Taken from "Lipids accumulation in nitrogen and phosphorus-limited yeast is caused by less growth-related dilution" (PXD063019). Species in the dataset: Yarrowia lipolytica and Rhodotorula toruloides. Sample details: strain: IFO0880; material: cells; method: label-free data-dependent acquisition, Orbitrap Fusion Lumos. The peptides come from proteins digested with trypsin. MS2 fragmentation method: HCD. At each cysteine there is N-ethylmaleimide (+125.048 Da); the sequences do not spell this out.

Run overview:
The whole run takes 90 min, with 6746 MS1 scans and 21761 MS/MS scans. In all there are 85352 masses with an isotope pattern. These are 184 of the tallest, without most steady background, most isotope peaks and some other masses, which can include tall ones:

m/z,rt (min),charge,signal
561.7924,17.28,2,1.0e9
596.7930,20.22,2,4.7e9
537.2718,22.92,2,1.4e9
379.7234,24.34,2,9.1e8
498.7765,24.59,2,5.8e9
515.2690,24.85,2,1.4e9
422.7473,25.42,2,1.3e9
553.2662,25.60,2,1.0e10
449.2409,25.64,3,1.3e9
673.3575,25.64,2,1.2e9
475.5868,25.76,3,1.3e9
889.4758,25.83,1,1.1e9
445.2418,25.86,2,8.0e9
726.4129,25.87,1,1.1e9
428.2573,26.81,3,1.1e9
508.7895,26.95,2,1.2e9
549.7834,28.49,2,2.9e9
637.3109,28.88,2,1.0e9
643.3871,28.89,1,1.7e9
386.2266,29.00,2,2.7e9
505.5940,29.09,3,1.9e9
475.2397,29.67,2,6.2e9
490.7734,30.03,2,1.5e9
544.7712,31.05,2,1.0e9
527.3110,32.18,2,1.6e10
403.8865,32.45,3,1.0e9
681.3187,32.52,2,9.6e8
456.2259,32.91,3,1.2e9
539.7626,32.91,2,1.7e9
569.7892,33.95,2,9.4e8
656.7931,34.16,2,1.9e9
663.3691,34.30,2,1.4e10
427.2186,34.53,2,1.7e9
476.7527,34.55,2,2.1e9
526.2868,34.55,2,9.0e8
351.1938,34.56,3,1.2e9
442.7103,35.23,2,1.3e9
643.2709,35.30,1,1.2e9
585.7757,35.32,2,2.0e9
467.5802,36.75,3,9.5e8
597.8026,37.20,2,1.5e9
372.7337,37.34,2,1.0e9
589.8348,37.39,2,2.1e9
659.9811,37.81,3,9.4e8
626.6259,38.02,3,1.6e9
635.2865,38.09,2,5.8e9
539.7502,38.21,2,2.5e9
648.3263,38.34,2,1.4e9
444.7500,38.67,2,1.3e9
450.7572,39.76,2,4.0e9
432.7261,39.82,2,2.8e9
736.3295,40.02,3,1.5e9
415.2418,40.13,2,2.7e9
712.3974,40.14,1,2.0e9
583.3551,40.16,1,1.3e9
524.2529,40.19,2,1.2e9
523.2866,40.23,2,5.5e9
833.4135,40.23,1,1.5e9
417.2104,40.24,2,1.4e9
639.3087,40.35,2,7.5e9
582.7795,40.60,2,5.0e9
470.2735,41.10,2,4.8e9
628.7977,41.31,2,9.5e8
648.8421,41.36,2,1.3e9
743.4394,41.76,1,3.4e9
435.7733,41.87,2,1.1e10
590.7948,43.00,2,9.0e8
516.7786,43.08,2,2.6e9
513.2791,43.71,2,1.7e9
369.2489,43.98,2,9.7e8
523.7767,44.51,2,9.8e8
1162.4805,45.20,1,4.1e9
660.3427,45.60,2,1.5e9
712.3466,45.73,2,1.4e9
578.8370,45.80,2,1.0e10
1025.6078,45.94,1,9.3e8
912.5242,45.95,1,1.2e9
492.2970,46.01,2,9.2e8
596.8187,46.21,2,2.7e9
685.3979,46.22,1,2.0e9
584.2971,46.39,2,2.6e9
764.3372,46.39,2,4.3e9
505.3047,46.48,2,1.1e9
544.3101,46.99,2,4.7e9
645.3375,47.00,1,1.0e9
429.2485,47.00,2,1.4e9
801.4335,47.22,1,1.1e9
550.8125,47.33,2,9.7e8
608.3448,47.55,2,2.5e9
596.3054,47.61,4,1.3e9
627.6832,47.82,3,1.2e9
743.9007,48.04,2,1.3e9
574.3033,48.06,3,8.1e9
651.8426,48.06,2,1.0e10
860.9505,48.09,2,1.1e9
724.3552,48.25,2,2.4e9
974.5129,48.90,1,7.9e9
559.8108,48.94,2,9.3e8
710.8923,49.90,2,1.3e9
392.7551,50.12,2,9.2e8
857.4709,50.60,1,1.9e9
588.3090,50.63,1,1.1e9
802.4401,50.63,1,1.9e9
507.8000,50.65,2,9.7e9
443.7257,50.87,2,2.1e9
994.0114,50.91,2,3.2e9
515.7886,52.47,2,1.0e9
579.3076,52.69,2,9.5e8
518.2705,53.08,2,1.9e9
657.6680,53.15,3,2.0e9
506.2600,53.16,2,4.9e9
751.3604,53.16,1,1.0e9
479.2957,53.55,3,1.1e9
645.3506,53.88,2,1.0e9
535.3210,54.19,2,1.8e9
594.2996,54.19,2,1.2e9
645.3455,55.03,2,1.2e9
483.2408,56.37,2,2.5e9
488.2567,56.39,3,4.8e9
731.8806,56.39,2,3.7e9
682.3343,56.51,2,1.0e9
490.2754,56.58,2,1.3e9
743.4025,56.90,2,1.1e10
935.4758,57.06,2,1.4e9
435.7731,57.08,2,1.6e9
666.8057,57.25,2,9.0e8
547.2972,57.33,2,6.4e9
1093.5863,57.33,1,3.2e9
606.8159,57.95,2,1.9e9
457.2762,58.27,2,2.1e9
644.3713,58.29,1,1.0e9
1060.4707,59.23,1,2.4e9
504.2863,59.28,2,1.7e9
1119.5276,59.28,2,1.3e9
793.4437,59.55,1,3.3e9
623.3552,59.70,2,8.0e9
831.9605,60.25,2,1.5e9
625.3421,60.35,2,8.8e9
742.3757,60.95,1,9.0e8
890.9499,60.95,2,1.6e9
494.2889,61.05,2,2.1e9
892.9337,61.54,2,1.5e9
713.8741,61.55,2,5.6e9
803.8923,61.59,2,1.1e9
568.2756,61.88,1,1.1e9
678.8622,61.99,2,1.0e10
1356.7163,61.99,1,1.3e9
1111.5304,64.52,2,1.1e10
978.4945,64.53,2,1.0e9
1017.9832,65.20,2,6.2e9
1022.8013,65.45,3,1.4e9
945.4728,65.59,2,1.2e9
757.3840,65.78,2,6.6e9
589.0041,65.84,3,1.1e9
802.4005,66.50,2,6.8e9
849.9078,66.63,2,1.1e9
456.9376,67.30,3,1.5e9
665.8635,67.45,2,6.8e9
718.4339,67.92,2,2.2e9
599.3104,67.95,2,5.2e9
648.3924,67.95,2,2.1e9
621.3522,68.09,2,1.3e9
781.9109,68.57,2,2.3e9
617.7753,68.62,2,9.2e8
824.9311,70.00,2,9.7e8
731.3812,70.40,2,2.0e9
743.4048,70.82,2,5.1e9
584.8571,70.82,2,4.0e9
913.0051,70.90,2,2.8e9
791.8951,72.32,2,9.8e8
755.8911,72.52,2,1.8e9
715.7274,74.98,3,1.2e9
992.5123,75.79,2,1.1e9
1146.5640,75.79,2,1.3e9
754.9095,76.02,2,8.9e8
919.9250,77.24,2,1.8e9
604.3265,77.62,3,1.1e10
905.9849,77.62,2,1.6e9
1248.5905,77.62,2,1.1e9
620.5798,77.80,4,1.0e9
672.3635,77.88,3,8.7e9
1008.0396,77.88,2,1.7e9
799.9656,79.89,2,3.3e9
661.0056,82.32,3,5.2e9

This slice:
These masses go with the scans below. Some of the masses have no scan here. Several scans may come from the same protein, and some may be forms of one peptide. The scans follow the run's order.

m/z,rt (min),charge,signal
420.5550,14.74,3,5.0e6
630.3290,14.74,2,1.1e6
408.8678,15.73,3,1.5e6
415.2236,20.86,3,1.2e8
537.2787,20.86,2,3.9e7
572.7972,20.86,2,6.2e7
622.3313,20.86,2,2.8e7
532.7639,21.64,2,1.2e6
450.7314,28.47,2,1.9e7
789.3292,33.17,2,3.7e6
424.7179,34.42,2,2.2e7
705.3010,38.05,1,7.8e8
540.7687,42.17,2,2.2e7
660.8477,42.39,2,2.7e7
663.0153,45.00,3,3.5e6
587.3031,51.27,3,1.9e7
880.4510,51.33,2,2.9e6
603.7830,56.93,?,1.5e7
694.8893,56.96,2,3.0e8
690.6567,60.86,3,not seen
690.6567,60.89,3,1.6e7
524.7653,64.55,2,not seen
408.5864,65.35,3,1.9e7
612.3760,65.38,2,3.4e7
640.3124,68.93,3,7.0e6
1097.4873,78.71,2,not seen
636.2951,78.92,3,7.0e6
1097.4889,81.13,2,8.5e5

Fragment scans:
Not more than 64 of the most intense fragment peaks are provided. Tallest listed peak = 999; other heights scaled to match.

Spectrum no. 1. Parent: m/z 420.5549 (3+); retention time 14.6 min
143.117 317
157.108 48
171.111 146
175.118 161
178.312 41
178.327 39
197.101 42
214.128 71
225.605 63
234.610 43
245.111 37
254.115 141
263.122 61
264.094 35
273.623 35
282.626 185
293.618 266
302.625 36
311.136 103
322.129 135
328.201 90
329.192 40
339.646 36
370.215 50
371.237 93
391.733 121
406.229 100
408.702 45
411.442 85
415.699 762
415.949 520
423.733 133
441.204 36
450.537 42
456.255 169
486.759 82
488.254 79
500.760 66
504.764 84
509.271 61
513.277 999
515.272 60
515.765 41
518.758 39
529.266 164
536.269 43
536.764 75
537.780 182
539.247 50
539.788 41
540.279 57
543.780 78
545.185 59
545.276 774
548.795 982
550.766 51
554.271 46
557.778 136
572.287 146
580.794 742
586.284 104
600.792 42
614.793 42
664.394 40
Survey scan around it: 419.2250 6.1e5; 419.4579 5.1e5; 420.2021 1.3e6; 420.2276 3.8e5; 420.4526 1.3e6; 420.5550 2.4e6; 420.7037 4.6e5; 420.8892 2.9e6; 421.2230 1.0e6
Putative IDs: {"VANETM[+15.9949]ARPVR": 0.99}
Labelled peaks:
m/z 143.117: a2
m/z 157.108: y1-H2O
m/z 171.111: b2
m/z 175.118: y1
m/z 371.237: y3
m/z 391.733: y7-CH4SO 2+
m/z 423.733: y7 2+
m/z 456.255: y8-CH4SO 2+
m/z 488.254: y8 2+
m/z 513.277: y9-CH4SO 2+
m/z 536.269: y9-H2O 2+
m/z 536.764: y9-NH3 2+
m/z 545.276: y9 2+
m/z 548.795: y10-CH4SO 2+
m/z 572.287: y10-NH3 2+
m/z 580.794: y10 2+

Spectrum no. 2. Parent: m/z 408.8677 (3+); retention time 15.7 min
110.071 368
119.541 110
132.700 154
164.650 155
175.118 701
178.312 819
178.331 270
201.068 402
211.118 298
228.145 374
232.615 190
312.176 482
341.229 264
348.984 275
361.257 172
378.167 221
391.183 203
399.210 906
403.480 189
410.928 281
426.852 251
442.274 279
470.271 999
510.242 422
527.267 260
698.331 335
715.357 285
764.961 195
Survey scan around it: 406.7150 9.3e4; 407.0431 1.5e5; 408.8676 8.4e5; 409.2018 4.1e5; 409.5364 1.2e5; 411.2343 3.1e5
Putative IDs: {"ARIECQSHR": 0.99}
Labelled peaks:
m/z 110.071: Imm-H
m/z 175.118: y1
m/z 211.118: b2-NH3
m/z 228.145: b2
m/z 312.176: y2
m/z 341.229: b3
m/z 378.167: y5 2+
m/z 399.210: y3
m/z 442.274: a4
m/z 470.271: b4
m/z 510.242: y4-NH3
m/z 527.267: y4
m/z 698.331: b5

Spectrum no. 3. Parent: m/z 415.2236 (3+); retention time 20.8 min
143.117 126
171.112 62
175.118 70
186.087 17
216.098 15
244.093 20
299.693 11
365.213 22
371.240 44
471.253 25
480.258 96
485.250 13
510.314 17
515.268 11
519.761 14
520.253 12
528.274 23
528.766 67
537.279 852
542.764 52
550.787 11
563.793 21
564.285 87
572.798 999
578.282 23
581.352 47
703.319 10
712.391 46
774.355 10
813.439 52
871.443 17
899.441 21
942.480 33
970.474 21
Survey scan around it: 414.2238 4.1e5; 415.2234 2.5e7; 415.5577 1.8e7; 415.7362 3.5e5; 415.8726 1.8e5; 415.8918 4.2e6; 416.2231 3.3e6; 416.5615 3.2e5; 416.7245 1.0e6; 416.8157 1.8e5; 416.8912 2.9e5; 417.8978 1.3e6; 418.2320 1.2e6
Compared with scan 1, the neutral mass is about 15.99 Da lighter. The peaks in common include scan 1's b2, y1 and y3. Shifted by that mass, divided by the ion's charge: scan 1's y8 2+ to 480.258, y9 2+ to 537.279, y10 2+ to 572.798.
Putative IDs: {"VANETMARPVR": 0.99}
Labelled peaks:
m/z 143.117: a2
m/z 171.112: b2
m/z 175.118: y1
m/z 186.087: internal-AN
m/z 216.098: internal-NE-CO
m/z 244.093: internal-NE
m/z 299.693: y5 2+
m/z 365.213: y6 2+
m/z 371.240: y3
m/z 471.253: y8-H2O 2+
m/z 480.258: y8 2+
m/z 510.314: y4-NH3
m/z 528.274: y9-H2O 2+
m/z 528.766: y9-NH3 2+
m/z 537.279: y9 2+
m/z 563.793: y10-H2O 2+
m/z 564.285: y10-NH3 2+
m/z 572.798: y10 2+
m/z 581.352: y5-NH3
m/z 712.391: y6-NH3
m/z 813.439: y7-NH3
m/z 942.480: y8-NH3
m/z 970.474: b9

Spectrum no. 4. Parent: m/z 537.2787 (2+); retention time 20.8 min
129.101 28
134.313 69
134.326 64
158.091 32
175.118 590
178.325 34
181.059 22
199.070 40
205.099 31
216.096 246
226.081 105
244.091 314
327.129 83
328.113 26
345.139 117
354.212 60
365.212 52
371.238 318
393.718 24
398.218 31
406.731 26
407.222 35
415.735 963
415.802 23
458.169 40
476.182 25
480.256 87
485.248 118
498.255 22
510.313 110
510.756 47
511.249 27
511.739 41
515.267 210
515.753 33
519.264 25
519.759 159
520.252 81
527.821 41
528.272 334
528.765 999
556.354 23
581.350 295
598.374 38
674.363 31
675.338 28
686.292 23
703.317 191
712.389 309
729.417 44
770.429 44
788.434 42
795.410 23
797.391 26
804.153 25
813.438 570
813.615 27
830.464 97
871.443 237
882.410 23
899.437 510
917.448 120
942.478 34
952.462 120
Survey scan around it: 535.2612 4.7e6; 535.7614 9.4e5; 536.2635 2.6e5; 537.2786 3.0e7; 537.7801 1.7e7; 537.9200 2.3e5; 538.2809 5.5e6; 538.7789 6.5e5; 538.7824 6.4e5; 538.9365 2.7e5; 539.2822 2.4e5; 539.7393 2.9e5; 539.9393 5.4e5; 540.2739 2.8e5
Compared with scan 3, this peptide measures about 170.11 Da lighter. The two peak together, so the shorter may have broken off the longer in the ion source. Shared peaks include that scan's y1, y3, y6 2+ and y8 2+.
Putative IDs: {"NETMARPVR": 0.99}
Labelled peaks:
m/z 158.091: y1-NH3
m/z 175.118: y1
m/z 216.096: a2
m/z 226.081: b2-H2O
m/z 244.091: b2
m/z 327.129: b3-H2O
m/z 328.113: b3-NH3
m/z 345.139: b3
m/z 354.212: y3-NH3
m/z 365.212: y6 2+
m/z 371.238: y3
m/z 406.731: y7-H2O 2+
m/z 407.222: y7-NH3 2+
m/z 415.735: y7 2+
m/z 458.169: b4-H2O
m/z 476.182: b4
m/z 480.256: y8 2+
m/z 510.313: y4-NH3
m/z 528.272: precursor-H2O 2+
m/z 528.765: precursor-NH3 2+
m/z 581.350: y5-NH3
m/z 598.374: y5
m/z 686.292: b6-NH3
m/z 703.317: b6
m/z 712.389: y6-NH3
m/z 729.417: y6
m/z 813.438: y7-NH3
m/z 830.464: y7
m/z 871.443: a8
m/z 882.410: b8-NH3
m/z 899.437: b8
m/z 942.478: y8-NH3

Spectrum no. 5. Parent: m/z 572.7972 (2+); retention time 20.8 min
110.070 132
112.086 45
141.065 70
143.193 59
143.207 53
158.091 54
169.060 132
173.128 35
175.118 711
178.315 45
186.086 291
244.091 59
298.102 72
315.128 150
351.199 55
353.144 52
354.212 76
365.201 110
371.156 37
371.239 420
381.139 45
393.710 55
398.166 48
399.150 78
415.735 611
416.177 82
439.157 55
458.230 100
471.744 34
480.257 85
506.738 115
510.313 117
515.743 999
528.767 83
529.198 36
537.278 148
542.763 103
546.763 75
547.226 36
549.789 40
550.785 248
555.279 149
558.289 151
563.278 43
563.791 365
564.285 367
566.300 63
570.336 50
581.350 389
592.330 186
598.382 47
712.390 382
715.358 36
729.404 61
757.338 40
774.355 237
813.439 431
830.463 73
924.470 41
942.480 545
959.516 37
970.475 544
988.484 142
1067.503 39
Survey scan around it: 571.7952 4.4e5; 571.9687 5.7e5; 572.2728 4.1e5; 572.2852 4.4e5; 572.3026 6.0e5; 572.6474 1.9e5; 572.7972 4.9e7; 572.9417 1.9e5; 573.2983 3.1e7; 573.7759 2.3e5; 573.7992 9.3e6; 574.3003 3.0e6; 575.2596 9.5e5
Compared with scan 4, this peptide measures about 71.04 Da heavier. The two peak together, so the shorter may have broken off the longer in the ion source. The peaks in common include that scan's y1, y3, y5, y7, y7 2+ and y8 2+. Moved by the same mass: scan 4's b2 to 315.128 (b3 here), b3 to 416.177 (b4 here), b6 to 774.355 (b7 here), b8 to 970.475 (b9 here).
Putative IDs: {"ANETMARPVR": 0.99}
Labelled peaks:
m/z 112.086: Imm-R-NH3
m/z 158.091: a2
m/z 169.060: b2-NH3
m/z 175.118: y1
m/z 186.086: b2
m/z 244.091: internal-NE
m/z 298.102: b3-NH3
m/z 315.128: b3
m/z 354.212: y3-NH3
m/z 371.239: y3
m/z 398.166: b4-H2O
m/z 399.150: b4-NH3
m/z 415.735: y7 2+
m/z 416.177: b4
m/z 471.744: y8-NH3 2+
m/z 480.257: y8 2+
m/z 510.313: y4-NH3
m/z 528.767: y9-NH3 2+
m/z 537.278: y9 2+
m/z 563.791: precursor-H2O 2+
m/z 564.285: precursor-NH3 2+
m/z 581.350: y5-NH3
m/z 598.382: y5
m/z 712.390: y6-NH3
m/z 774.355: b7
m/z 813.439: y7-NH3
m/z 830.463: y7
m/z 942.480: y8-NH3
m/z 959.516: y8
m/z 970.475: b9

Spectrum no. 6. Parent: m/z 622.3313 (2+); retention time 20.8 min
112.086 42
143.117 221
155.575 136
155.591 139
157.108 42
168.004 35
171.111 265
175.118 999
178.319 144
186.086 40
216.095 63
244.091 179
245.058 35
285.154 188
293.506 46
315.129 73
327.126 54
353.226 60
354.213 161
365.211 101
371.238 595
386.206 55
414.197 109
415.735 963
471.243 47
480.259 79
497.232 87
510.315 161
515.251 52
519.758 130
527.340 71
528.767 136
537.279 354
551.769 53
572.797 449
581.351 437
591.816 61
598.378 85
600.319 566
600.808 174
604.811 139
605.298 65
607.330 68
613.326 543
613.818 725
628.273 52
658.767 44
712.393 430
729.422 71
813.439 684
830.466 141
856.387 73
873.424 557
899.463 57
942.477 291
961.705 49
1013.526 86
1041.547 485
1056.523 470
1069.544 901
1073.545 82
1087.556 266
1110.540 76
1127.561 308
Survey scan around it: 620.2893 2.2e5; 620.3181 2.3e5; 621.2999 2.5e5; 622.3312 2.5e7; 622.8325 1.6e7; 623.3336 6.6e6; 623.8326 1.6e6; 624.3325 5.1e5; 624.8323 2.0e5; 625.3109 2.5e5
Same neutral mass as scan 3, at another charge and at about the same time. Shared peaks include that scan's b2, y1, y3, y6 2+, y8 2+, y9 2+ and y10 2+.
Putative IDs: {"VANETMARPVR": 0.99}
Labelled peaks:
m/z 112.086: Imm-R-NH3
m/z 143.117: a2
m/z 157.108: y1-H2O
m/z 171.111: b2
m/z 175.118: y1
m/z 186.086: internal-AN
m/z 244.091: internal-NE
m/z 285.154: b3
m/z 315.129: internal-ANE
m/z 353.226: y3-H2O
m/z 354.213: y3-NH3
m/z 365.211: y6 2+
m/z 371.238: y3
m/z 386.206: a4
m/z 414.197: b4
m/z 415.735: y7 2+
m/z 480.259: y8 2+
m/z 497.232: b5-H2O
m/z 510.315: y4-NH3
m/z 515.251: b5
m/z 527.340: y4
m/z 528.767: y9-NH3 2+
m/z 537.279: y9 2+
m/z 572.797: y10 2+
m/z 581.351: y5-NH3
m/z 598.378: y5
m/z 613.326: precursor-H2O 2+
m/z 613.818: precursor-NH3 2+
m/z 628.273: b6-H2O
m/z 712.393: y6-NH3
m/z 729.422: y6
m/z 813.439: y7-NH3
m/z 830.466: y7
m/z 856.387: b8-NH3
m/z 873.424: b8
m/z 942.477: y8-NH3
m/z 1041.547: a10
m/z 1056.523: y9-NH3
m/z 1069.544: b10
m/z 1073.545: y9
m/z 1127.561: y10-NH3

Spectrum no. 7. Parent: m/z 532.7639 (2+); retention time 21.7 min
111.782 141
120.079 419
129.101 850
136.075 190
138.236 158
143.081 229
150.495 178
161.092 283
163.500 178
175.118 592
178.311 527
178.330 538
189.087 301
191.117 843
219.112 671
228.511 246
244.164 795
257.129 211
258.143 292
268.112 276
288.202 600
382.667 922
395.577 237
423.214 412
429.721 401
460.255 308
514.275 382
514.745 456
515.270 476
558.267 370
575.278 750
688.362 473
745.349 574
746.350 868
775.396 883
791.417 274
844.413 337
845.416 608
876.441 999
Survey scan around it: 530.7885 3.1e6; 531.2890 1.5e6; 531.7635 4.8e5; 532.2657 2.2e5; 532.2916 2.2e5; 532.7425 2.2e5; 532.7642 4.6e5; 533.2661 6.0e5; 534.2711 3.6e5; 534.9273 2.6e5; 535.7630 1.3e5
Putative IDs: {"TSTSLDSTPR": 0.99}
Labelled peaks:
m/z 161.092: a2
m/z 175.118: y1
m/z 189.087: b2
m/z 429.721: y8-H2O 2+
m/z 460.255: y4
m/z 575.278: y5
m/z 688.362: y6
m/z 775.396: y7
m/z 876.441: y8

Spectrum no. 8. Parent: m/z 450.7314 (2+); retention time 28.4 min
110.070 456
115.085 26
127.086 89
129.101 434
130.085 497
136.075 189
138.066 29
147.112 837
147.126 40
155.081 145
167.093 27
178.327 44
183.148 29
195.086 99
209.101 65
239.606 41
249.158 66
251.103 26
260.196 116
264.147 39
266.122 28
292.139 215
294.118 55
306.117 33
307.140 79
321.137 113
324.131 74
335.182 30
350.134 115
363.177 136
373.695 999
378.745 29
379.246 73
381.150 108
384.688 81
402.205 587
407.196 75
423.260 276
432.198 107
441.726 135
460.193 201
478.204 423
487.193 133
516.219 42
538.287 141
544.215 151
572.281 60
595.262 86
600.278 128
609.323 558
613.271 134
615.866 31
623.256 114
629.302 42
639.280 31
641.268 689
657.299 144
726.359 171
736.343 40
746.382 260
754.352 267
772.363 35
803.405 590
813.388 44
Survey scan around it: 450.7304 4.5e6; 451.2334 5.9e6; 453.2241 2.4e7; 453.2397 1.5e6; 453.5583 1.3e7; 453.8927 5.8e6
Putative IDs: {"PGHADYIK": 0.99}
Labelled peaks:
m/z 110.070: Imm-H
m/z 127.086: a2
m/z 129.101: y1-H2O
m/z 130.085: y1-NH3
m/z 136.075: Imm-Y
m/z 147.112: y1
m/z 155.081: b2
m/z 167.093: internal-GH-CO
m/z 195.086: internal-GH
m/z 209.101: internal-HA
m/z 239.606: b5 2+
m/z 260.196: y2
m/z 264.147: a3
m/z 266.122: internal-GHA
m/z 292.139: b3
m/z 321.137: b6 2+
m/z 324.131: internal-HAD
m/z 335.182: a4
m/z 350.134: internal-ADY
m/z 363.177: b4
m/z 373.695: y6 2+
m/z 381.150: internal-GHAD
m/z 402.205: y7 2+
m/z 423.260: y3
m/z 441.726: precursor-H2O 2+
m/z 460.193: b5-H2O
m/z 478.204: b5
m/z 487.193: internal-HADY
m/z 538.287: y4
m/z 609.323: y5
m/z 613.271: a6
m/z 623.256: b6-H2O
m/z 641.268: b6
m/z 726.359: a7
m/z 736.343: b7-H2O
m/z 746.382: y6
m/z 754.352: b7
m/z 803.405: y7

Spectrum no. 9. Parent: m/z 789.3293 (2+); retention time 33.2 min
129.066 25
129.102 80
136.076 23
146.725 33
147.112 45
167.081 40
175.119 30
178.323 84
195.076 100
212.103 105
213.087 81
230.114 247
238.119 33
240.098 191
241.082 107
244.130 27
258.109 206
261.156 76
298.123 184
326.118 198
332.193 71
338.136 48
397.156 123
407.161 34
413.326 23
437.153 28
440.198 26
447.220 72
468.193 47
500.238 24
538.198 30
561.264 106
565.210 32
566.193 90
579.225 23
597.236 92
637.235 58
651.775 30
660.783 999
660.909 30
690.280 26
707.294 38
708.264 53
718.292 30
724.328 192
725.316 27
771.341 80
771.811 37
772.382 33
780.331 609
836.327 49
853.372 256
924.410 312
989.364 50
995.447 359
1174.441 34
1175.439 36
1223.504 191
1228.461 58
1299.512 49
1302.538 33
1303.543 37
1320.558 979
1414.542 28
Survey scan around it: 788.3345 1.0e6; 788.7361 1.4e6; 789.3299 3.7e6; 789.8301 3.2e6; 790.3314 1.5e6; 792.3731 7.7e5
Putative IDs: {"QEPCAAEYNDANK": 0.99}
Labelled peaks:
m/z 129.102: y1-H2O
m/z 136.076: Imm-Y
m/z 147.112: y1
m/z 230.114: a2
m/z 240.098: b2-H2O
m/z 241.082: b2-NH3
m/z 244.130: y2-NH3
m/z 258.109: b2
m/z 261.156: y2
m/z 298.123: internal-PC-CO
m/z 326.118: internal-PC
m/z 332.193: y3
m/z 338.136: b3-NH3
m/z 397.156: internal-PCA
m/z 447.220: y4
m/z 468.193: internal-PCAA
m/z 561.264: y5
m/z 565.210: b4-H2O
m/z 566.193: b4-NH3
m/z 597.236: internal-PCAAE
m/z 637.235: b5-NH3
m/z 651.775: y11-H2O 2+
m/z 660.783: y11 2+
m/z 708.264: b6-NH3
m/z 724.328: y6
m/z 780.331: precursor-H2O 2+
m/z 836.327: b7-H2O
m/z 853.372: y7
m/z 924.410: y8
m/z 995.447: y9
m/z 1223.504: y10
m/z 1228.461: b10-H2O
m/z 1302.538: y11-H2O
m/z 1303.543: y11-H2O isotope
m/z 1320.558: y11

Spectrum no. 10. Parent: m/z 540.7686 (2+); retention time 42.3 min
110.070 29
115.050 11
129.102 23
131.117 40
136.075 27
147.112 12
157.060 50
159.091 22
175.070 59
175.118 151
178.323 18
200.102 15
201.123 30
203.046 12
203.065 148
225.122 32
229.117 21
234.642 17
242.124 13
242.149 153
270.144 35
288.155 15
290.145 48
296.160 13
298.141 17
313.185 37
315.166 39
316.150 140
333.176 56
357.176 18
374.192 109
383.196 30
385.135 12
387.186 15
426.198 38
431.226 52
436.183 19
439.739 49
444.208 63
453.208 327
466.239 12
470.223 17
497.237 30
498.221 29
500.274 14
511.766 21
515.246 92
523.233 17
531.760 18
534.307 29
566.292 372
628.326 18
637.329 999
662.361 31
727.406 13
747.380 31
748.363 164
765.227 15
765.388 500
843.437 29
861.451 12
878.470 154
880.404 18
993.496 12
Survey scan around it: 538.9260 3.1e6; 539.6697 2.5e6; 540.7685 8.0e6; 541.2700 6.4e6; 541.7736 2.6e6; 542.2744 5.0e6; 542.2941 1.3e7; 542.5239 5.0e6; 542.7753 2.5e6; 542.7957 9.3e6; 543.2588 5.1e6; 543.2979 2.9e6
Putative IDs: {"SDLQAIYDR": 0.99}
Labelled peaks:
m/z 136.075: Imm-Y
m/z 175.070: a2
m/z 175.118: y1
m/z 200.102: internal-QA
m/z 201.123: internal-DL-CO
m/z 203.065: b2
m/z 229.117: internal-DL
m/z 242.149: internal-LQ
m/z 288.155: a3
m/z 290.145: y2
m/z 298.141: b3-H2O
m/z 313.185: internal-LQA
m/z 316.150: b3
m/z 357.176: internal-DLQ
m/z 374.192: y6-H2O 2+
m/z 383.196: y6 2+
m/z 426.198: b4-H2O
m/z 431.226: y7-NH3 2+
m/z 436.183: y3-NH3
m/z 439.739: y7 2+
m/z 444.208: b4
m/z 453.208: y3
m/z 497.237: b5-H2O
m/z 498.221: b5-NH3
m/z 515.246: b5
m/z 531.760: precursor-H2O 2+
m/z 566.292: y4
m/z 628.326: b6
m/z 637.329: y5
m/z 747.380: y6-H2O
m/z 748.363: y6-NH3
m/z 765.388: y6
m/z 861.451: y7-NH3
m/z 878.470: y7
m/z 993.496: y8

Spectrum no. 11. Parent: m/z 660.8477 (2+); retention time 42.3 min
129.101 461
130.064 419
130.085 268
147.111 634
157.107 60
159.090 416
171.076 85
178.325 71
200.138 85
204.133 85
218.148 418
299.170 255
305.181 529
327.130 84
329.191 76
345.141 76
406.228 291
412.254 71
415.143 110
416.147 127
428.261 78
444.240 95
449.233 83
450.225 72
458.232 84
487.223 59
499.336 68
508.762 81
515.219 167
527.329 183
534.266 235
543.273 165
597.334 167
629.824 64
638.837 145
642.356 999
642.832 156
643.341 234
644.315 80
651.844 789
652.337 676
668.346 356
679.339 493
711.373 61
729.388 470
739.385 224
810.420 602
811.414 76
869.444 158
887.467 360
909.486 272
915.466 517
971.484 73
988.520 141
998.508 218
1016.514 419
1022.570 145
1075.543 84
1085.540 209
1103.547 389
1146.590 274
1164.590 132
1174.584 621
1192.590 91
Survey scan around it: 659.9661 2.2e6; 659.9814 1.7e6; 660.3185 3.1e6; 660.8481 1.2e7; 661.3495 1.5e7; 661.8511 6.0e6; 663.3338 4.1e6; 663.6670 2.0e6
Putative IDs: {"RGTLVDSWTSAK": 0.99}
Labelled peaks:
m/z 129.101: y1-H2O
m/z 130.085: y1-NH3
m/z 147.111: y1
m/z 159.090: Imm-W
m/z 200.138: y2-H2O
m/z 218.148: y2
m/z 305.181: y3
m/z 406.228: y4
m/z 428.261: b4
m/z 449.233: b8-H2O 2+
m/z 458.232: b8 2+
m/z 499.336: a5
m/z 508.762: b9 2+
m/z 527.329: b5
m/z 543.273: b10-H2O 2+
m/z 642.356: b6
m/z 651.844: precursor-H2O 2+
m/z 652.337: precursor-NH3 2+
m/z 679.339: y6
m/z 711.373: b7-H2O
m/z 729.388: b7
m/z 887.467: a8
m/z 915.466: b8
m/z 988.520: a9
m/z 998.508: b9-H2O
m/z 1016.514: b9
m/z 1085.540: b10-H2O
m/z 1103.547: b10
m/z 1146.590: a11
m/z 1164.590: y11
m/z 1174.584: b11

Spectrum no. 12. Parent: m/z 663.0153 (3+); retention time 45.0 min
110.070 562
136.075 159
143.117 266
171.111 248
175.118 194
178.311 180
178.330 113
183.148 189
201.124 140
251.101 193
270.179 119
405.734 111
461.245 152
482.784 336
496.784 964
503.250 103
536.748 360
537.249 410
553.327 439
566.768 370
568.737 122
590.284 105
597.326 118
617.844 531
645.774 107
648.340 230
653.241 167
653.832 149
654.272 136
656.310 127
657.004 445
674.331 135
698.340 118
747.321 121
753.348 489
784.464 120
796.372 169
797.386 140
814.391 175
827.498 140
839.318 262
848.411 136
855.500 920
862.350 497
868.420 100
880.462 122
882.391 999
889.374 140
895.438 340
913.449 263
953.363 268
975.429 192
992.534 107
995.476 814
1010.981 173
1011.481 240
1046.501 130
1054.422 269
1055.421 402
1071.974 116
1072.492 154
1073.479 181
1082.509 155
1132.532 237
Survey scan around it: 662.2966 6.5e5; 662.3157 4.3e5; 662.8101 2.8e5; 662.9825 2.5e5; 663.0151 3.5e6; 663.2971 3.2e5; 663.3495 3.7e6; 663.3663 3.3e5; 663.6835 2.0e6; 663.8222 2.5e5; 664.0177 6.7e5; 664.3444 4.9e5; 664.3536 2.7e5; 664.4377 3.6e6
Putative IDs: {"ARGITIATAHLEYETANR": 0.99}
Labelled peaks:
m/z 110.070: Imm-H
m/z 136.075: Imm-Y
m/z 143.117: internal-GI-CO
m/z 171.111: internal-GI
m/z 175.118: y1
m/z 461.245: y4
m/z 496.784: b10 2+
m/z 553.327: b11 2+
m/z 566.768: y9 2+
m/z 590.284: y5
m/z 617.844: b12 2+
m/z 657.004: precursor-H2O 3+
m/z 753.348: y6
m/z 784.464: b8
m/z 855.500: b9
m/z 882.391: y7
m/z 995.476: y8
m/z 1132.532: y9

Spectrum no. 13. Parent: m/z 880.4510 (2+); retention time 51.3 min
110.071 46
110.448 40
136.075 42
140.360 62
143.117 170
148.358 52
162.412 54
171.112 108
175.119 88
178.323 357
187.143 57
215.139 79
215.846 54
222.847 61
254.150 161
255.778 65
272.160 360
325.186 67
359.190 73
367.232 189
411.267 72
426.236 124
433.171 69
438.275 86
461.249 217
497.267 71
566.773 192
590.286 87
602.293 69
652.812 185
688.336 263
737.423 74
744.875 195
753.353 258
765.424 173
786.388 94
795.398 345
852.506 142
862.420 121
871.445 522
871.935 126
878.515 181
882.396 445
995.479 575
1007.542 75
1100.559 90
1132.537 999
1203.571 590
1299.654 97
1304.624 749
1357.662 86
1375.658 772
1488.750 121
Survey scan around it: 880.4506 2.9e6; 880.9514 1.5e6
Compared with scan 12, this peptide measures about 227.14 Da lighter. Recurring here: that scan's y1, y4, y5, y6, y7, y8, y9 and y9 2+.
Putative IDs: {"GITIATAHLEYETANR": 0.99}
Labelled peaks:
m/z 110.071: Imm-H
m/z 136.075: Imm-Y
m/z 143.117: a2
m/z 171.112: b2
m/z 175.119: y1
m/z 187.143: internal-IT-CO
m/z 215.139: internal-IT
m/z 254.150: b3-H2O
m/z 272.160: b3
m/z 367.232: b4-H2O
m/z 438.275: b5-H2O
m/z 461.249: y4
m/z 566.773: y9 2+
m/z 590.286: y5
m/z 602.293: y10 2+
m/z 652.812: y11 2+
m/z 688.336: y12 2+
m/z 744.875: y13 2+
m/z 753.353: y6
m/z 765.424: b8
m/z 786.388: y14-H2O 2+
m/z 795.398: y14 2+
m/z 871.445: precursor-H2O 2+
m/z 871.935: precursor-NH3 2+
m/z 878.515: b9
m/z 882.396: y7
m/z 995.479: y8
m/z 1007.542: b10
m/z 1132.537: y9
m/z 1203.571: y10
m/z 1299.654: b12
m/z 1304.624: y11
m/z 1357.662: y12-H2O
m/z 1375.658: y12
m/z 1488.750: y13

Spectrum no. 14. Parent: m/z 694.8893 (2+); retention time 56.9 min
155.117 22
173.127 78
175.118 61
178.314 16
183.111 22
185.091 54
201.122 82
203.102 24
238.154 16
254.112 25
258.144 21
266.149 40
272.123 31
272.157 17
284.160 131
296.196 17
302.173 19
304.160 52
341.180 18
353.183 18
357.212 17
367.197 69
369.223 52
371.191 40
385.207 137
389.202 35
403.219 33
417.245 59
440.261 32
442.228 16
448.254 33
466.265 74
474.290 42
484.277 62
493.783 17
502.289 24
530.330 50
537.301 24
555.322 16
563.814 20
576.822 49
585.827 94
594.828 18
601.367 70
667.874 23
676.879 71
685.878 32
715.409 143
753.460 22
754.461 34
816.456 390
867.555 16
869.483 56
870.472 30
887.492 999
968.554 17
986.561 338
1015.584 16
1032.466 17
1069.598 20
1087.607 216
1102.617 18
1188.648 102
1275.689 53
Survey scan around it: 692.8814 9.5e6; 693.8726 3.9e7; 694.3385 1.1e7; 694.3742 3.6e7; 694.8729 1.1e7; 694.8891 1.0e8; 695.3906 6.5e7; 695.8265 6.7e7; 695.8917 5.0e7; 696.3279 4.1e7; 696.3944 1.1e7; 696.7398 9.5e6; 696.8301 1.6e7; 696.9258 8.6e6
Putative IDs: {"LSTTVATNALLER": 0.99}
Labelled peaks:
m/z 173.127: a2
m/z 175.118: y1
m/z 183.111: b2-H2O
m/z 185.091: internal-TT-H2O
m/z 201.122: b2
m/z 203.102: internal-TT
m/z 284.160: b3-H2O
m/z 302.173: b3
m/z 304.160: y2
m/z 385.207: b4-H2O
m/z 389.202: internal-STTV
m/z 403.219: b4
m/z 417.245: y3
m/z 474.290: a5
m/z 484.277: b5-H2O
m/z 493.783: y9 2+
m/z 502.289: b5
m/z 530.330: y4
m/z 585.827: y11-H2O 2+
m/z 594.828: y11 2+
m/z 601.367: y5
m/z 685.878: precursor-H2O 2+
m/z 715.409: y6
m/z 816.456: y7
m/z 869.483: y8-H2O
m/z 870.472: y8-NH3
m/z 887.492: y8
m/z 968.554: y9-H2O
m/z 986.561: y9
m/z 1069.598: y10-H2O
m/z 1087.607: y10
m/z 1188.648: y11
m/z 1275.689: y12

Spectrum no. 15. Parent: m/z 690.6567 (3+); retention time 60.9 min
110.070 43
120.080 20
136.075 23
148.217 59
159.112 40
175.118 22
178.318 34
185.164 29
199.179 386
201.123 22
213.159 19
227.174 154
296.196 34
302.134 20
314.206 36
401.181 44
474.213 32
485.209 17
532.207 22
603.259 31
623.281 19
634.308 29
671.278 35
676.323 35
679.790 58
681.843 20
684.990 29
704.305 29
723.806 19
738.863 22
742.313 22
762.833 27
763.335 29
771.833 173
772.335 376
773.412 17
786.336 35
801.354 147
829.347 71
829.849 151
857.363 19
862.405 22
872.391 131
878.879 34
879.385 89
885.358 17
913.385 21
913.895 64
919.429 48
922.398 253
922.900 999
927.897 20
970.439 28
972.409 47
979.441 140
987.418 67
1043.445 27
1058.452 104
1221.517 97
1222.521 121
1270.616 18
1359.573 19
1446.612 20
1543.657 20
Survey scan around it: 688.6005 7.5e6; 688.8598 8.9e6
Putative IDs: {"LLSVDPSHYADAPTEACR": 0.99}
Labelled peaks:
m/z 110.070: Imm-H
m/z 136.075: Imm-Y
m/z 175.118: y1
m/z 199.179: a2
m/z 201.123: internal-LS
m/z 227.174: b2
m/z 296.196: b3-H2O
m/z 302.134: y4 2+
m/z 314.206: b3
m/z 401.181: y6 2+
m/z 474.213: y3
m/z 485.209: y8-H2O 2+
m/z 603.259: y4
m/z 671.278: y11-NH3 2+
m/z 679.790: y11 2+
m/z 704.305: y5
m/z 762.833: y13-H2O 2+
m/z 763.335: y13-H2O 2+ isotope
m/z 771.833: y13 2+
m/z 801.354: y6
m/z 829.347: y14 2+
m/z 872.391: y7
m/z 878.879: y15 2+
m/z 913.385: y16-H2O 2+
m/z 922.398: y16 2+
m/z 987.418: y8
m/z 1058.452: y9
m/z 1221.517: y10
m/z 1222.521: y10 isotope

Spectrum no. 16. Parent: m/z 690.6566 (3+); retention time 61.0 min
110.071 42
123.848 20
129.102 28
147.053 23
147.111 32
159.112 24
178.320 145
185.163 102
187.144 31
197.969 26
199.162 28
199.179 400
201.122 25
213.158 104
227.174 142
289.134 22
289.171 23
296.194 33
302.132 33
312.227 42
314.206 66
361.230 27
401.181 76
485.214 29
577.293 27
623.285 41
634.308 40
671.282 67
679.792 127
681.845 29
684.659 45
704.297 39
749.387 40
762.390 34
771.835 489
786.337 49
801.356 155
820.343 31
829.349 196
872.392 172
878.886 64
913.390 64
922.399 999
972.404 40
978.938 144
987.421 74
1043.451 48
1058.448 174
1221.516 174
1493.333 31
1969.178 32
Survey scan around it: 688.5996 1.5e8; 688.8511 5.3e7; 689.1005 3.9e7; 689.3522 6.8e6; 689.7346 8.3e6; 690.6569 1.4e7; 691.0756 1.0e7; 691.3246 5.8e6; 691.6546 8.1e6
The same precursor as scan 15 and at about the same time. Shared peaks include scan 15's y8, y9, y10, y11 2+, y13 2+, y14 2+, y15 2+ and y16 2+.
Putative IDs: {"LLSVDPSHYADAPTEACR": 0.99}
Labelled peaks:
m/z 110.071: Imm-H
m/z 199.179: a2
m/z 201.122: internal-LS
m/z 227.174: b2
m/z 296.194: b3-H2O
m/z 302.132: y4 2+
m/z 314.206: b3
m/z 401.181: y6 2+
m/z 485.214: y8-H2O 2+
m/z 671.282: y11-NH3 2+
m/z 679.792: y11 2+
m/z 684.659: precursor-H2O 3+
m/z 704.297: y5
m/z 771.835: y13 2+
m/z 801.356: y6
m/z 820.343: y14-H2O 2+
m/z 829.349: y14 2+
m/z 872.392: y7
m/z 878.886: y15 2+
m/z 913.390: y16-H2O 2+
m/z 922.399: y16 2+
m/z 978.938: y17 2+
m/z 987.421: y8
m/z 1058.448: y9
m/z 1221.516: y10

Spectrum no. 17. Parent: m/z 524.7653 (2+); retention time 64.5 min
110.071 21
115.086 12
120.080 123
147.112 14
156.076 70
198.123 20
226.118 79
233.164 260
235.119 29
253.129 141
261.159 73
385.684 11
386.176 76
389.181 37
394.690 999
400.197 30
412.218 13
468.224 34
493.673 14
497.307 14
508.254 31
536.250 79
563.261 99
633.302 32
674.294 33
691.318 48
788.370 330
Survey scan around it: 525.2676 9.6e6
Putative IDs: {"LFPQYFPH": 0.99}
Labelled peaks:
m/z 110.071: Imm-H
m/z 120.080: Imm-F
m/z 156.076: y1
m/z 198.123: internal-PQ-CO
m/z 226.118: internal-PQ
m/z 233.164: a2
m/z 235.119: y2-H2O
m/z 253.129: y2
m/z 261.159: b2
m/z 386.176: y6-NH3 2+
m/z 389.181: internal-PQY
m/z 394.690: y6 2+
m/z 400.197: y3
m/z 468.224: y7 2+
m/z 536.250: internal-FPQY
m/z 563.261: y4
m/z 633.302: internal-PQYFP
m/z 674.294: y5-NH3
m/z 691.318: y5
m/z 788.370: y6

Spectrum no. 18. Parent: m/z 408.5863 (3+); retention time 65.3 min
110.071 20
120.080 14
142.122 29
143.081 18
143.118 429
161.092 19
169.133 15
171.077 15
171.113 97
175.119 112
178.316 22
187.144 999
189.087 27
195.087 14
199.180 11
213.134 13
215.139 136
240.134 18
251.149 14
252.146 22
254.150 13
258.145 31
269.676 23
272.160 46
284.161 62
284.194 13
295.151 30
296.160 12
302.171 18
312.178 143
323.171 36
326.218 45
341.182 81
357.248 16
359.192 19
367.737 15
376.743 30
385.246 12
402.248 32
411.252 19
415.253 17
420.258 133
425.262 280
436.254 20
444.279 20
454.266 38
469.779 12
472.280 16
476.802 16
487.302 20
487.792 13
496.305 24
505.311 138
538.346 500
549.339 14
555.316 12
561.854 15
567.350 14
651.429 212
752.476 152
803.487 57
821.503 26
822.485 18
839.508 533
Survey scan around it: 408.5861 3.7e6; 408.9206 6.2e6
Putative IDs: {"TLGISTILIHR": 0.99}
Labelled peaks:
m/z 110.071: Imm-H
m/z 143.118: internal-LG-CO
m/z 161.092: internal-ST-CO
m/z 171.077: internal-ST-H2O
m/z 171.113: internal-LG
m/z 175.119: y1
m/z 187.144: a2
m/z 189.087: internal-ST
m/z 213.134: y3 2+
m/z 215.139: b2
m/z 240.134: internal-GIS-H2O
m/z 251.149: internal-IH
m/z 254.150: b3-H2O
m/z 258.145: internal-GIS
m/z 269.676: y4 2+
m/z 272.160: b3
m/z 284.161: internal-IST-H2O
m/z 284.194: internal-LGI
m/z 295.151: y2-NH3
m/z 302.171: internal-IST
m/z 312.178: y2
m/z 326.218: y5 2+
m/z 357.248: a4
m/z 359.192: internal-GIST
m/z 367.737: y6-H2O 2+
m/z 376.743: y6 2+
m/z 385.246: b4
m/z 411.252: y7-H2O 2+
m/z 415.253: internal-ISTI
m/z 420.258: y7 2+
m/z 425.262: y3
m/z 444.279: a5
m/z 454.266: b5-H2O
m/z 472.280: b5
m/z 476.802: y8 2+
m/z 496.305: y9-H2O 2+
m/z 505.311: y9 2+
m/z 538.346: y4
m/z 555.316: b6-H2O
m/z 561.854: y10 2+
m/z 651.429: y5
m/z 752.476: y6
m/z 821.503: y7-H2O
m/z 822.485: y7-NH3
m/z 839.508: y7

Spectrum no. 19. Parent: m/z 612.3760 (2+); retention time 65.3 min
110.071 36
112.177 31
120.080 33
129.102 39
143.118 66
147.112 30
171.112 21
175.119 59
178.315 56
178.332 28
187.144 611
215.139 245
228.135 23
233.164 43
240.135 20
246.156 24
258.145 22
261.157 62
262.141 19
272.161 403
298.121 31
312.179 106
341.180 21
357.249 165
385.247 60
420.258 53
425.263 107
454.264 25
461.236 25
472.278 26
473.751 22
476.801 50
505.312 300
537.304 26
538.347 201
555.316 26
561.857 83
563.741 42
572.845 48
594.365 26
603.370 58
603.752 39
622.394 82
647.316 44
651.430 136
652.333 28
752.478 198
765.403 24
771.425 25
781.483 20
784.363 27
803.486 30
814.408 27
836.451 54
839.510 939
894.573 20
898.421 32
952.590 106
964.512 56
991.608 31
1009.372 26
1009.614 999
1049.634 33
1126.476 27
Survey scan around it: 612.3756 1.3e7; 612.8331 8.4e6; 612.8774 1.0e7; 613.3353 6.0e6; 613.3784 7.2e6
The same neutral mass as scan 18, at another charge and at about the same time. Shared peaks include that scan's y4, y5, y6, y7, y7 2+, y8 2+, y9 2+ and y10 2+.
Putative IDs: {"TLGISTILIHR": 0.99}
Labelled peaks:
m/z 110.071: Imm-H
m/z 143.118: internal-LG-CO
m/z 171.112: internal-LG
m/z 175.119: y1
m/z 187.144: a2
m/z 215.139: b2
m/z 240.135: internal-GIS-H2O
m/z 258.145: internal-GIS
m/z 272.161: b3
m/z 312.179: y2
m/z 357.249: a4
m/z 385.247: b4
m/z 420.258: y7 2+
m/z 425.263: y3
m/z 454.264: b5-H2O
m/z 472.278: b5
m/z 476.801: y8 2+
m/z 505.312: y9 2+
m/z 538.347: y4
m/z 555.316: b6-H2O
m/z 561.857: y10 2+
m/z 603.370: precursor-H2O 2+
m/z 651.430: y5
m/z 752.478: y6
m/z 781.483: b8-H2O
m/z 839.510: y7
m/z 894.573: b9-H2O
m/z 952.590: y8
m/z 991.608: y9-H2O
m/z 1009.614: y9
m/z 1049.634: b10

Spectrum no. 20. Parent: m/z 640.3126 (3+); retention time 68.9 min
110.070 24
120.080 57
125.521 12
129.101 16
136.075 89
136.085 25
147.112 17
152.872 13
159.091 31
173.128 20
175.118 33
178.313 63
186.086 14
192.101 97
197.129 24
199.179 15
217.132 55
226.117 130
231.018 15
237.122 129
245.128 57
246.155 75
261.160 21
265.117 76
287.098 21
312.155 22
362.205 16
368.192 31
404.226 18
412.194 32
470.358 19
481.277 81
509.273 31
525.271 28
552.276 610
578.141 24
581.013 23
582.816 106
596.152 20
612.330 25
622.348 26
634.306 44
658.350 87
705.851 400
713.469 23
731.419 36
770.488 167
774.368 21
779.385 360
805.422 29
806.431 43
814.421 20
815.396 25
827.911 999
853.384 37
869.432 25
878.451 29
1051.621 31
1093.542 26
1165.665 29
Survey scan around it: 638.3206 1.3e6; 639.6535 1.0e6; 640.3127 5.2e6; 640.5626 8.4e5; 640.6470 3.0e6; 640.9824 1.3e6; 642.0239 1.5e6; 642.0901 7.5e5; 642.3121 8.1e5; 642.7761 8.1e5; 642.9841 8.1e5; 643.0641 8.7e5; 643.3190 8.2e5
Putative IDs: {"YTPFMN[+0.9840]NYRPQLFAR": 0.95}
Labelled peaks:
m/z 120.080: Imm-F
m/z 136.075: Imm-Y
m/z 175.118: y1
m/z 217.132: internal-PF-CO
m/z 226.117: internal-PQ
m/z 237.122: a2
m/z 245.128: internal-PF
m/z 246.155: y2
m/z 261.160: internal-LF
m/z 265.117: b2
m/z 552.276: y13 3+
m/z 582.816: y9 2+
m/z 634.306: precursor-H2O 3+
m/z 705.851: y11 2+
m/z 731.419: y6
m/z 779.385: y12 2+
m/z 827.911: y13 2+
m/z 869.432: y14-H2O 2+

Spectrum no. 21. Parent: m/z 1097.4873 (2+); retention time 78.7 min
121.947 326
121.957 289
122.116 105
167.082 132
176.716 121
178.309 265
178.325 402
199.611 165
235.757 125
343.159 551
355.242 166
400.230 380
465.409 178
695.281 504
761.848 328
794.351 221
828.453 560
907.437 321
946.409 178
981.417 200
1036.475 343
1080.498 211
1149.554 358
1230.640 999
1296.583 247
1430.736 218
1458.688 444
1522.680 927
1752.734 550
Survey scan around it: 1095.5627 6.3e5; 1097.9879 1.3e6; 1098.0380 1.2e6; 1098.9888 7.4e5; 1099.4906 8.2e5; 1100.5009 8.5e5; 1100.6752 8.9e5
Putative IDs: {"VDQVDDPEM[+15.9949]LELVEMEMR": 0.99}
Labelled peaks:
m/z 343.159: b3
m/z 695.281: y5
m/z 761.848: y12 2+
m/z 794.351: y6
m/z 907.437: y7
m/z 981.417: y16-H2O 2+
m/z 1036.475: y8
m/z 1149.554: y9
m/z 1296.583: y10
m/z 1458.688: y12-CH4SO
m/z 1522.680: y12
m/z 1752.734: y14

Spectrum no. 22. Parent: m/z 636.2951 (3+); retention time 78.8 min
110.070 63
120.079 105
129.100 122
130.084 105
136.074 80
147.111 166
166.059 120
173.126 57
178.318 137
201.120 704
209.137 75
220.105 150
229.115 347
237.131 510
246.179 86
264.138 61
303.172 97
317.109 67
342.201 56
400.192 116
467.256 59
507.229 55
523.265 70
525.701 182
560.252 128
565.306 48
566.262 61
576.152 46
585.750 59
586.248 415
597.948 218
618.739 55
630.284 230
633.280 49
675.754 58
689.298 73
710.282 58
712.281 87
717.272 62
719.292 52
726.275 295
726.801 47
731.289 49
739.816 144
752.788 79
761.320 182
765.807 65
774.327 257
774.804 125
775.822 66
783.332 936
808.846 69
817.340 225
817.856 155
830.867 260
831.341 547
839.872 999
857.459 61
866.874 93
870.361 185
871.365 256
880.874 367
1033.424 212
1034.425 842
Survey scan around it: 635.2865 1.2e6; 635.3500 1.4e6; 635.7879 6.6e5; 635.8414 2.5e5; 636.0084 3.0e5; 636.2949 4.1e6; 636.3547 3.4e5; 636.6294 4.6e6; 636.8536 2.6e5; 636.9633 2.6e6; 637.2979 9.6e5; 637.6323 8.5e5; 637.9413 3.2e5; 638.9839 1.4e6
Putative IDs: {"DLLSTYGFDGENTPIVK plus a calcium ion in place of two protons (+37.947 Da), site not determined": 0.40, "none of these": 0.60}
Labelled peaks:
m/z 120.079: Imm-F
m/z 129.100: y1-H2O
m/z 130.084: y1-NH3
m/z 136.074: Imm-Y
m/z 147.111: y1
m/z 201.120: a2
m/z 229.115: b2
m/z 246.179: y2
m/z 342.201: b3
m/z 560.252: y15 3+
m/z 597.948: y16 3+
m/z 630.284: precursor-H2O 3+
m/z 689.298: y12 2+
m/z 739.816: y13 2+
m/z 774.327: y14-H2O 2+
m/z 783.332: y14 2+
m/z 830.867: y15-H2O 2+
m/z 839.872: y15 2+
m/z 857.459: y8

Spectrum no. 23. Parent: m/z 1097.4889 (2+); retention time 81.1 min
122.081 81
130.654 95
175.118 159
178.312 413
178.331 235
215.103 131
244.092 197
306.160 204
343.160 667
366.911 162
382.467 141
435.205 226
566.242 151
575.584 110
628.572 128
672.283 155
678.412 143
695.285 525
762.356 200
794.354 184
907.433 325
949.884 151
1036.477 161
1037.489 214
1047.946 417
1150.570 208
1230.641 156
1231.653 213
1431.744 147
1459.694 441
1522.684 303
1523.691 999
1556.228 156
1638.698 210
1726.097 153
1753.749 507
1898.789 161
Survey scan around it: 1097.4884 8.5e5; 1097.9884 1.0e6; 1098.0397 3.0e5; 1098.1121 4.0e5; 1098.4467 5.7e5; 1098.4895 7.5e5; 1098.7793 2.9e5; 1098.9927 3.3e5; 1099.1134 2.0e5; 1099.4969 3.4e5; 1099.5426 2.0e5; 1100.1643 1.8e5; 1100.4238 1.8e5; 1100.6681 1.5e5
The same precursor as scan 21, but 2 min later. Shared peaks include scan 21's b3, y5, y6, y7, y8 and y12.
Putative IDs: {"VDQVDDPEM[+15.9949]LELVEMEMR": 0.99}
Labelled peaks:
m/z 175.118: y1
m/z 215.103: b2
m/z 306.160: y2
m/z 343.160: b3
m/z 435.205: y3
m/z 566.242: y4
m/z 672.283: b6
m/z 695.285: y5
m/z 794.354: y6
m/z 907.433: y7
m/z 1036.477: y8
m/z 1047.946: y17 2+
m/z 1522.684: y12

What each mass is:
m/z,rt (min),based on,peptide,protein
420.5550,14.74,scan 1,VANETM[+15.9949]ARPVR,5-oxoprolinase (A0A2T0A2F7)
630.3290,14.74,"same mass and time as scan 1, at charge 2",VANETM[+15.9949]ARPVR,5-oxoprolinase (A0A2T0A2F7)
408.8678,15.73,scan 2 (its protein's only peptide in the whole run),ARIECQSHR,20S proteasome subunit alpha 4 (A0A511KNB1) (rests on one peptide)
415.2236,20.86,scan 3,VANETMARPVR,5-oxoprolinase (A0A2T0A2F7)
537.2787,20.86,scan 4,NETMARPVR,5-oxoprolinase (A0A2T0A2F7)
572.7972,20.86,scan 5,ANETMARPVR,5-oxoprolinase (A0A2T0A2F7)
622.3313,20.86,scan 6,VANETMARPVR,5-oxoprolinase (A0A2T0A2F7)
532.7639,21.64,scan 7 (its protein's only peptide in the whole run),TSTSLDSTPR,BY PROTMAP: gi|472584387|gb|EMS21981.1| transcription regulator [Rhodosporidium toruloides NP11] gi|647395276|emb|CDR36569.1| RHTO0S02e03906g1_1 [Rhodosporidium toruloides] (A0A0K3CJG5) (rests on one peptide)
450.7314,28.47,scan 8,PGHADYIK,Elongation factor Tu (A0A0K3CJK3)
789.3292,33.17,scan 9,QEPCAAEYNDANK,5-oxoprolinase (A0A2T0A2F7)
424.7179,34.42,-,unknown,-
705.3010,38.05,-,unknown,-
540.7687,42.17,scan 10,SDLQAIYDR,5-oxoprolinase (A0A2T0A2F7)
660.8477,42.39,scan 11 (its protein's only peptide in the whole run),RGTLVDSWTSAK,Conserved oligomeric Golgi complex subunit 7 (A0A061BMN0) (rests on one peptide)
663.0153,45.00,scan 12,ARGITIATAHLEYETANR,Elongation factor Tu (A0A0K3CJK3)
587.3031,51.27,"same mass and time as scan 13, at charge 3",GITIATAHLEYETANR,Elongation factor Tu (A0A0K3CJK3)
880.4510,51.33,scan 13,GITIATAHLEYETANR,Elongation factor Tu (A0A0K3CJK3)
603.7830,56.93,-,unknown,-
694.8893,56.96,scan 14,LSTTVATNALLER,5-oxoprolinase (A0A2T0A2F7)
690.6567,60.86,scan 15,LLSVDPSHYADAPTEACR,5-oxoprolinase (A0A2T0A2F7)
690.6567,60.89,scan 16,LLSVDPSHYADAPTEACR,5-oxoprolinase (A0A2T0A2F7)
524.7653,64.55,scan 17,LFPQYFPH,5-oxoprolinase (A0A2T0A2F7)
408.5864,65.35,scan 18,TLGISTILIHR,5-oxoprolinase (A0A2T0A2F7)
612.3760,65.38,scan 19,TLGISTILIHR,5-oxoprolinase (A0A2T0A2F7)
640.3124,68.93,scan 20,YTPFMN[+0.9840]NYRPQLFAR,Elongation factor Tu (A0A0K3CJK3)
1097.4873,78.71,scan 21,VDQVDDPEM[+15.9949]LELVEMEMR,Elongation factor Tu (A0A0K3CJK3)
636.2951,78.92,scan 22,"DLLSTYGFDGENTPIVK, carrying a calcium ion in place of two protons (+37.947 Da) at an undetermined site (only a guess)","Elongation factor Tu (A0A0K3CJK3), if the peptide is right"
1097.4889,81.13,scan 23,VDQVDDPEM[+15.9949]LELVEMEMR,Elongation factor Tu (A0A0K3CJK3)

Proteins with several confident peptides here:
- Scans 1, 3, 4, 5, 6, 9, 10, 14, 15, 16, 17, 18 and 19: 9 peptides of 5-oxoprolinase (AAT19DRAFT_9537, A0A2T0A2F7). These scans cover residues 46-63, 90-102, 205-213, 438-445, 496-506, 538-548 and 568-580 of its 761 residues.
- Scans 8, 12, 13, 20, 21 and 23: 5 peptides of Elongation factor Tu (FGENESH: predicted gene_8.421, A0A0K3CJK3). These scans cover residues 121-138, 146-153, 201-218 and 385-399 of its 464 residues. Scan 22 may belong here too.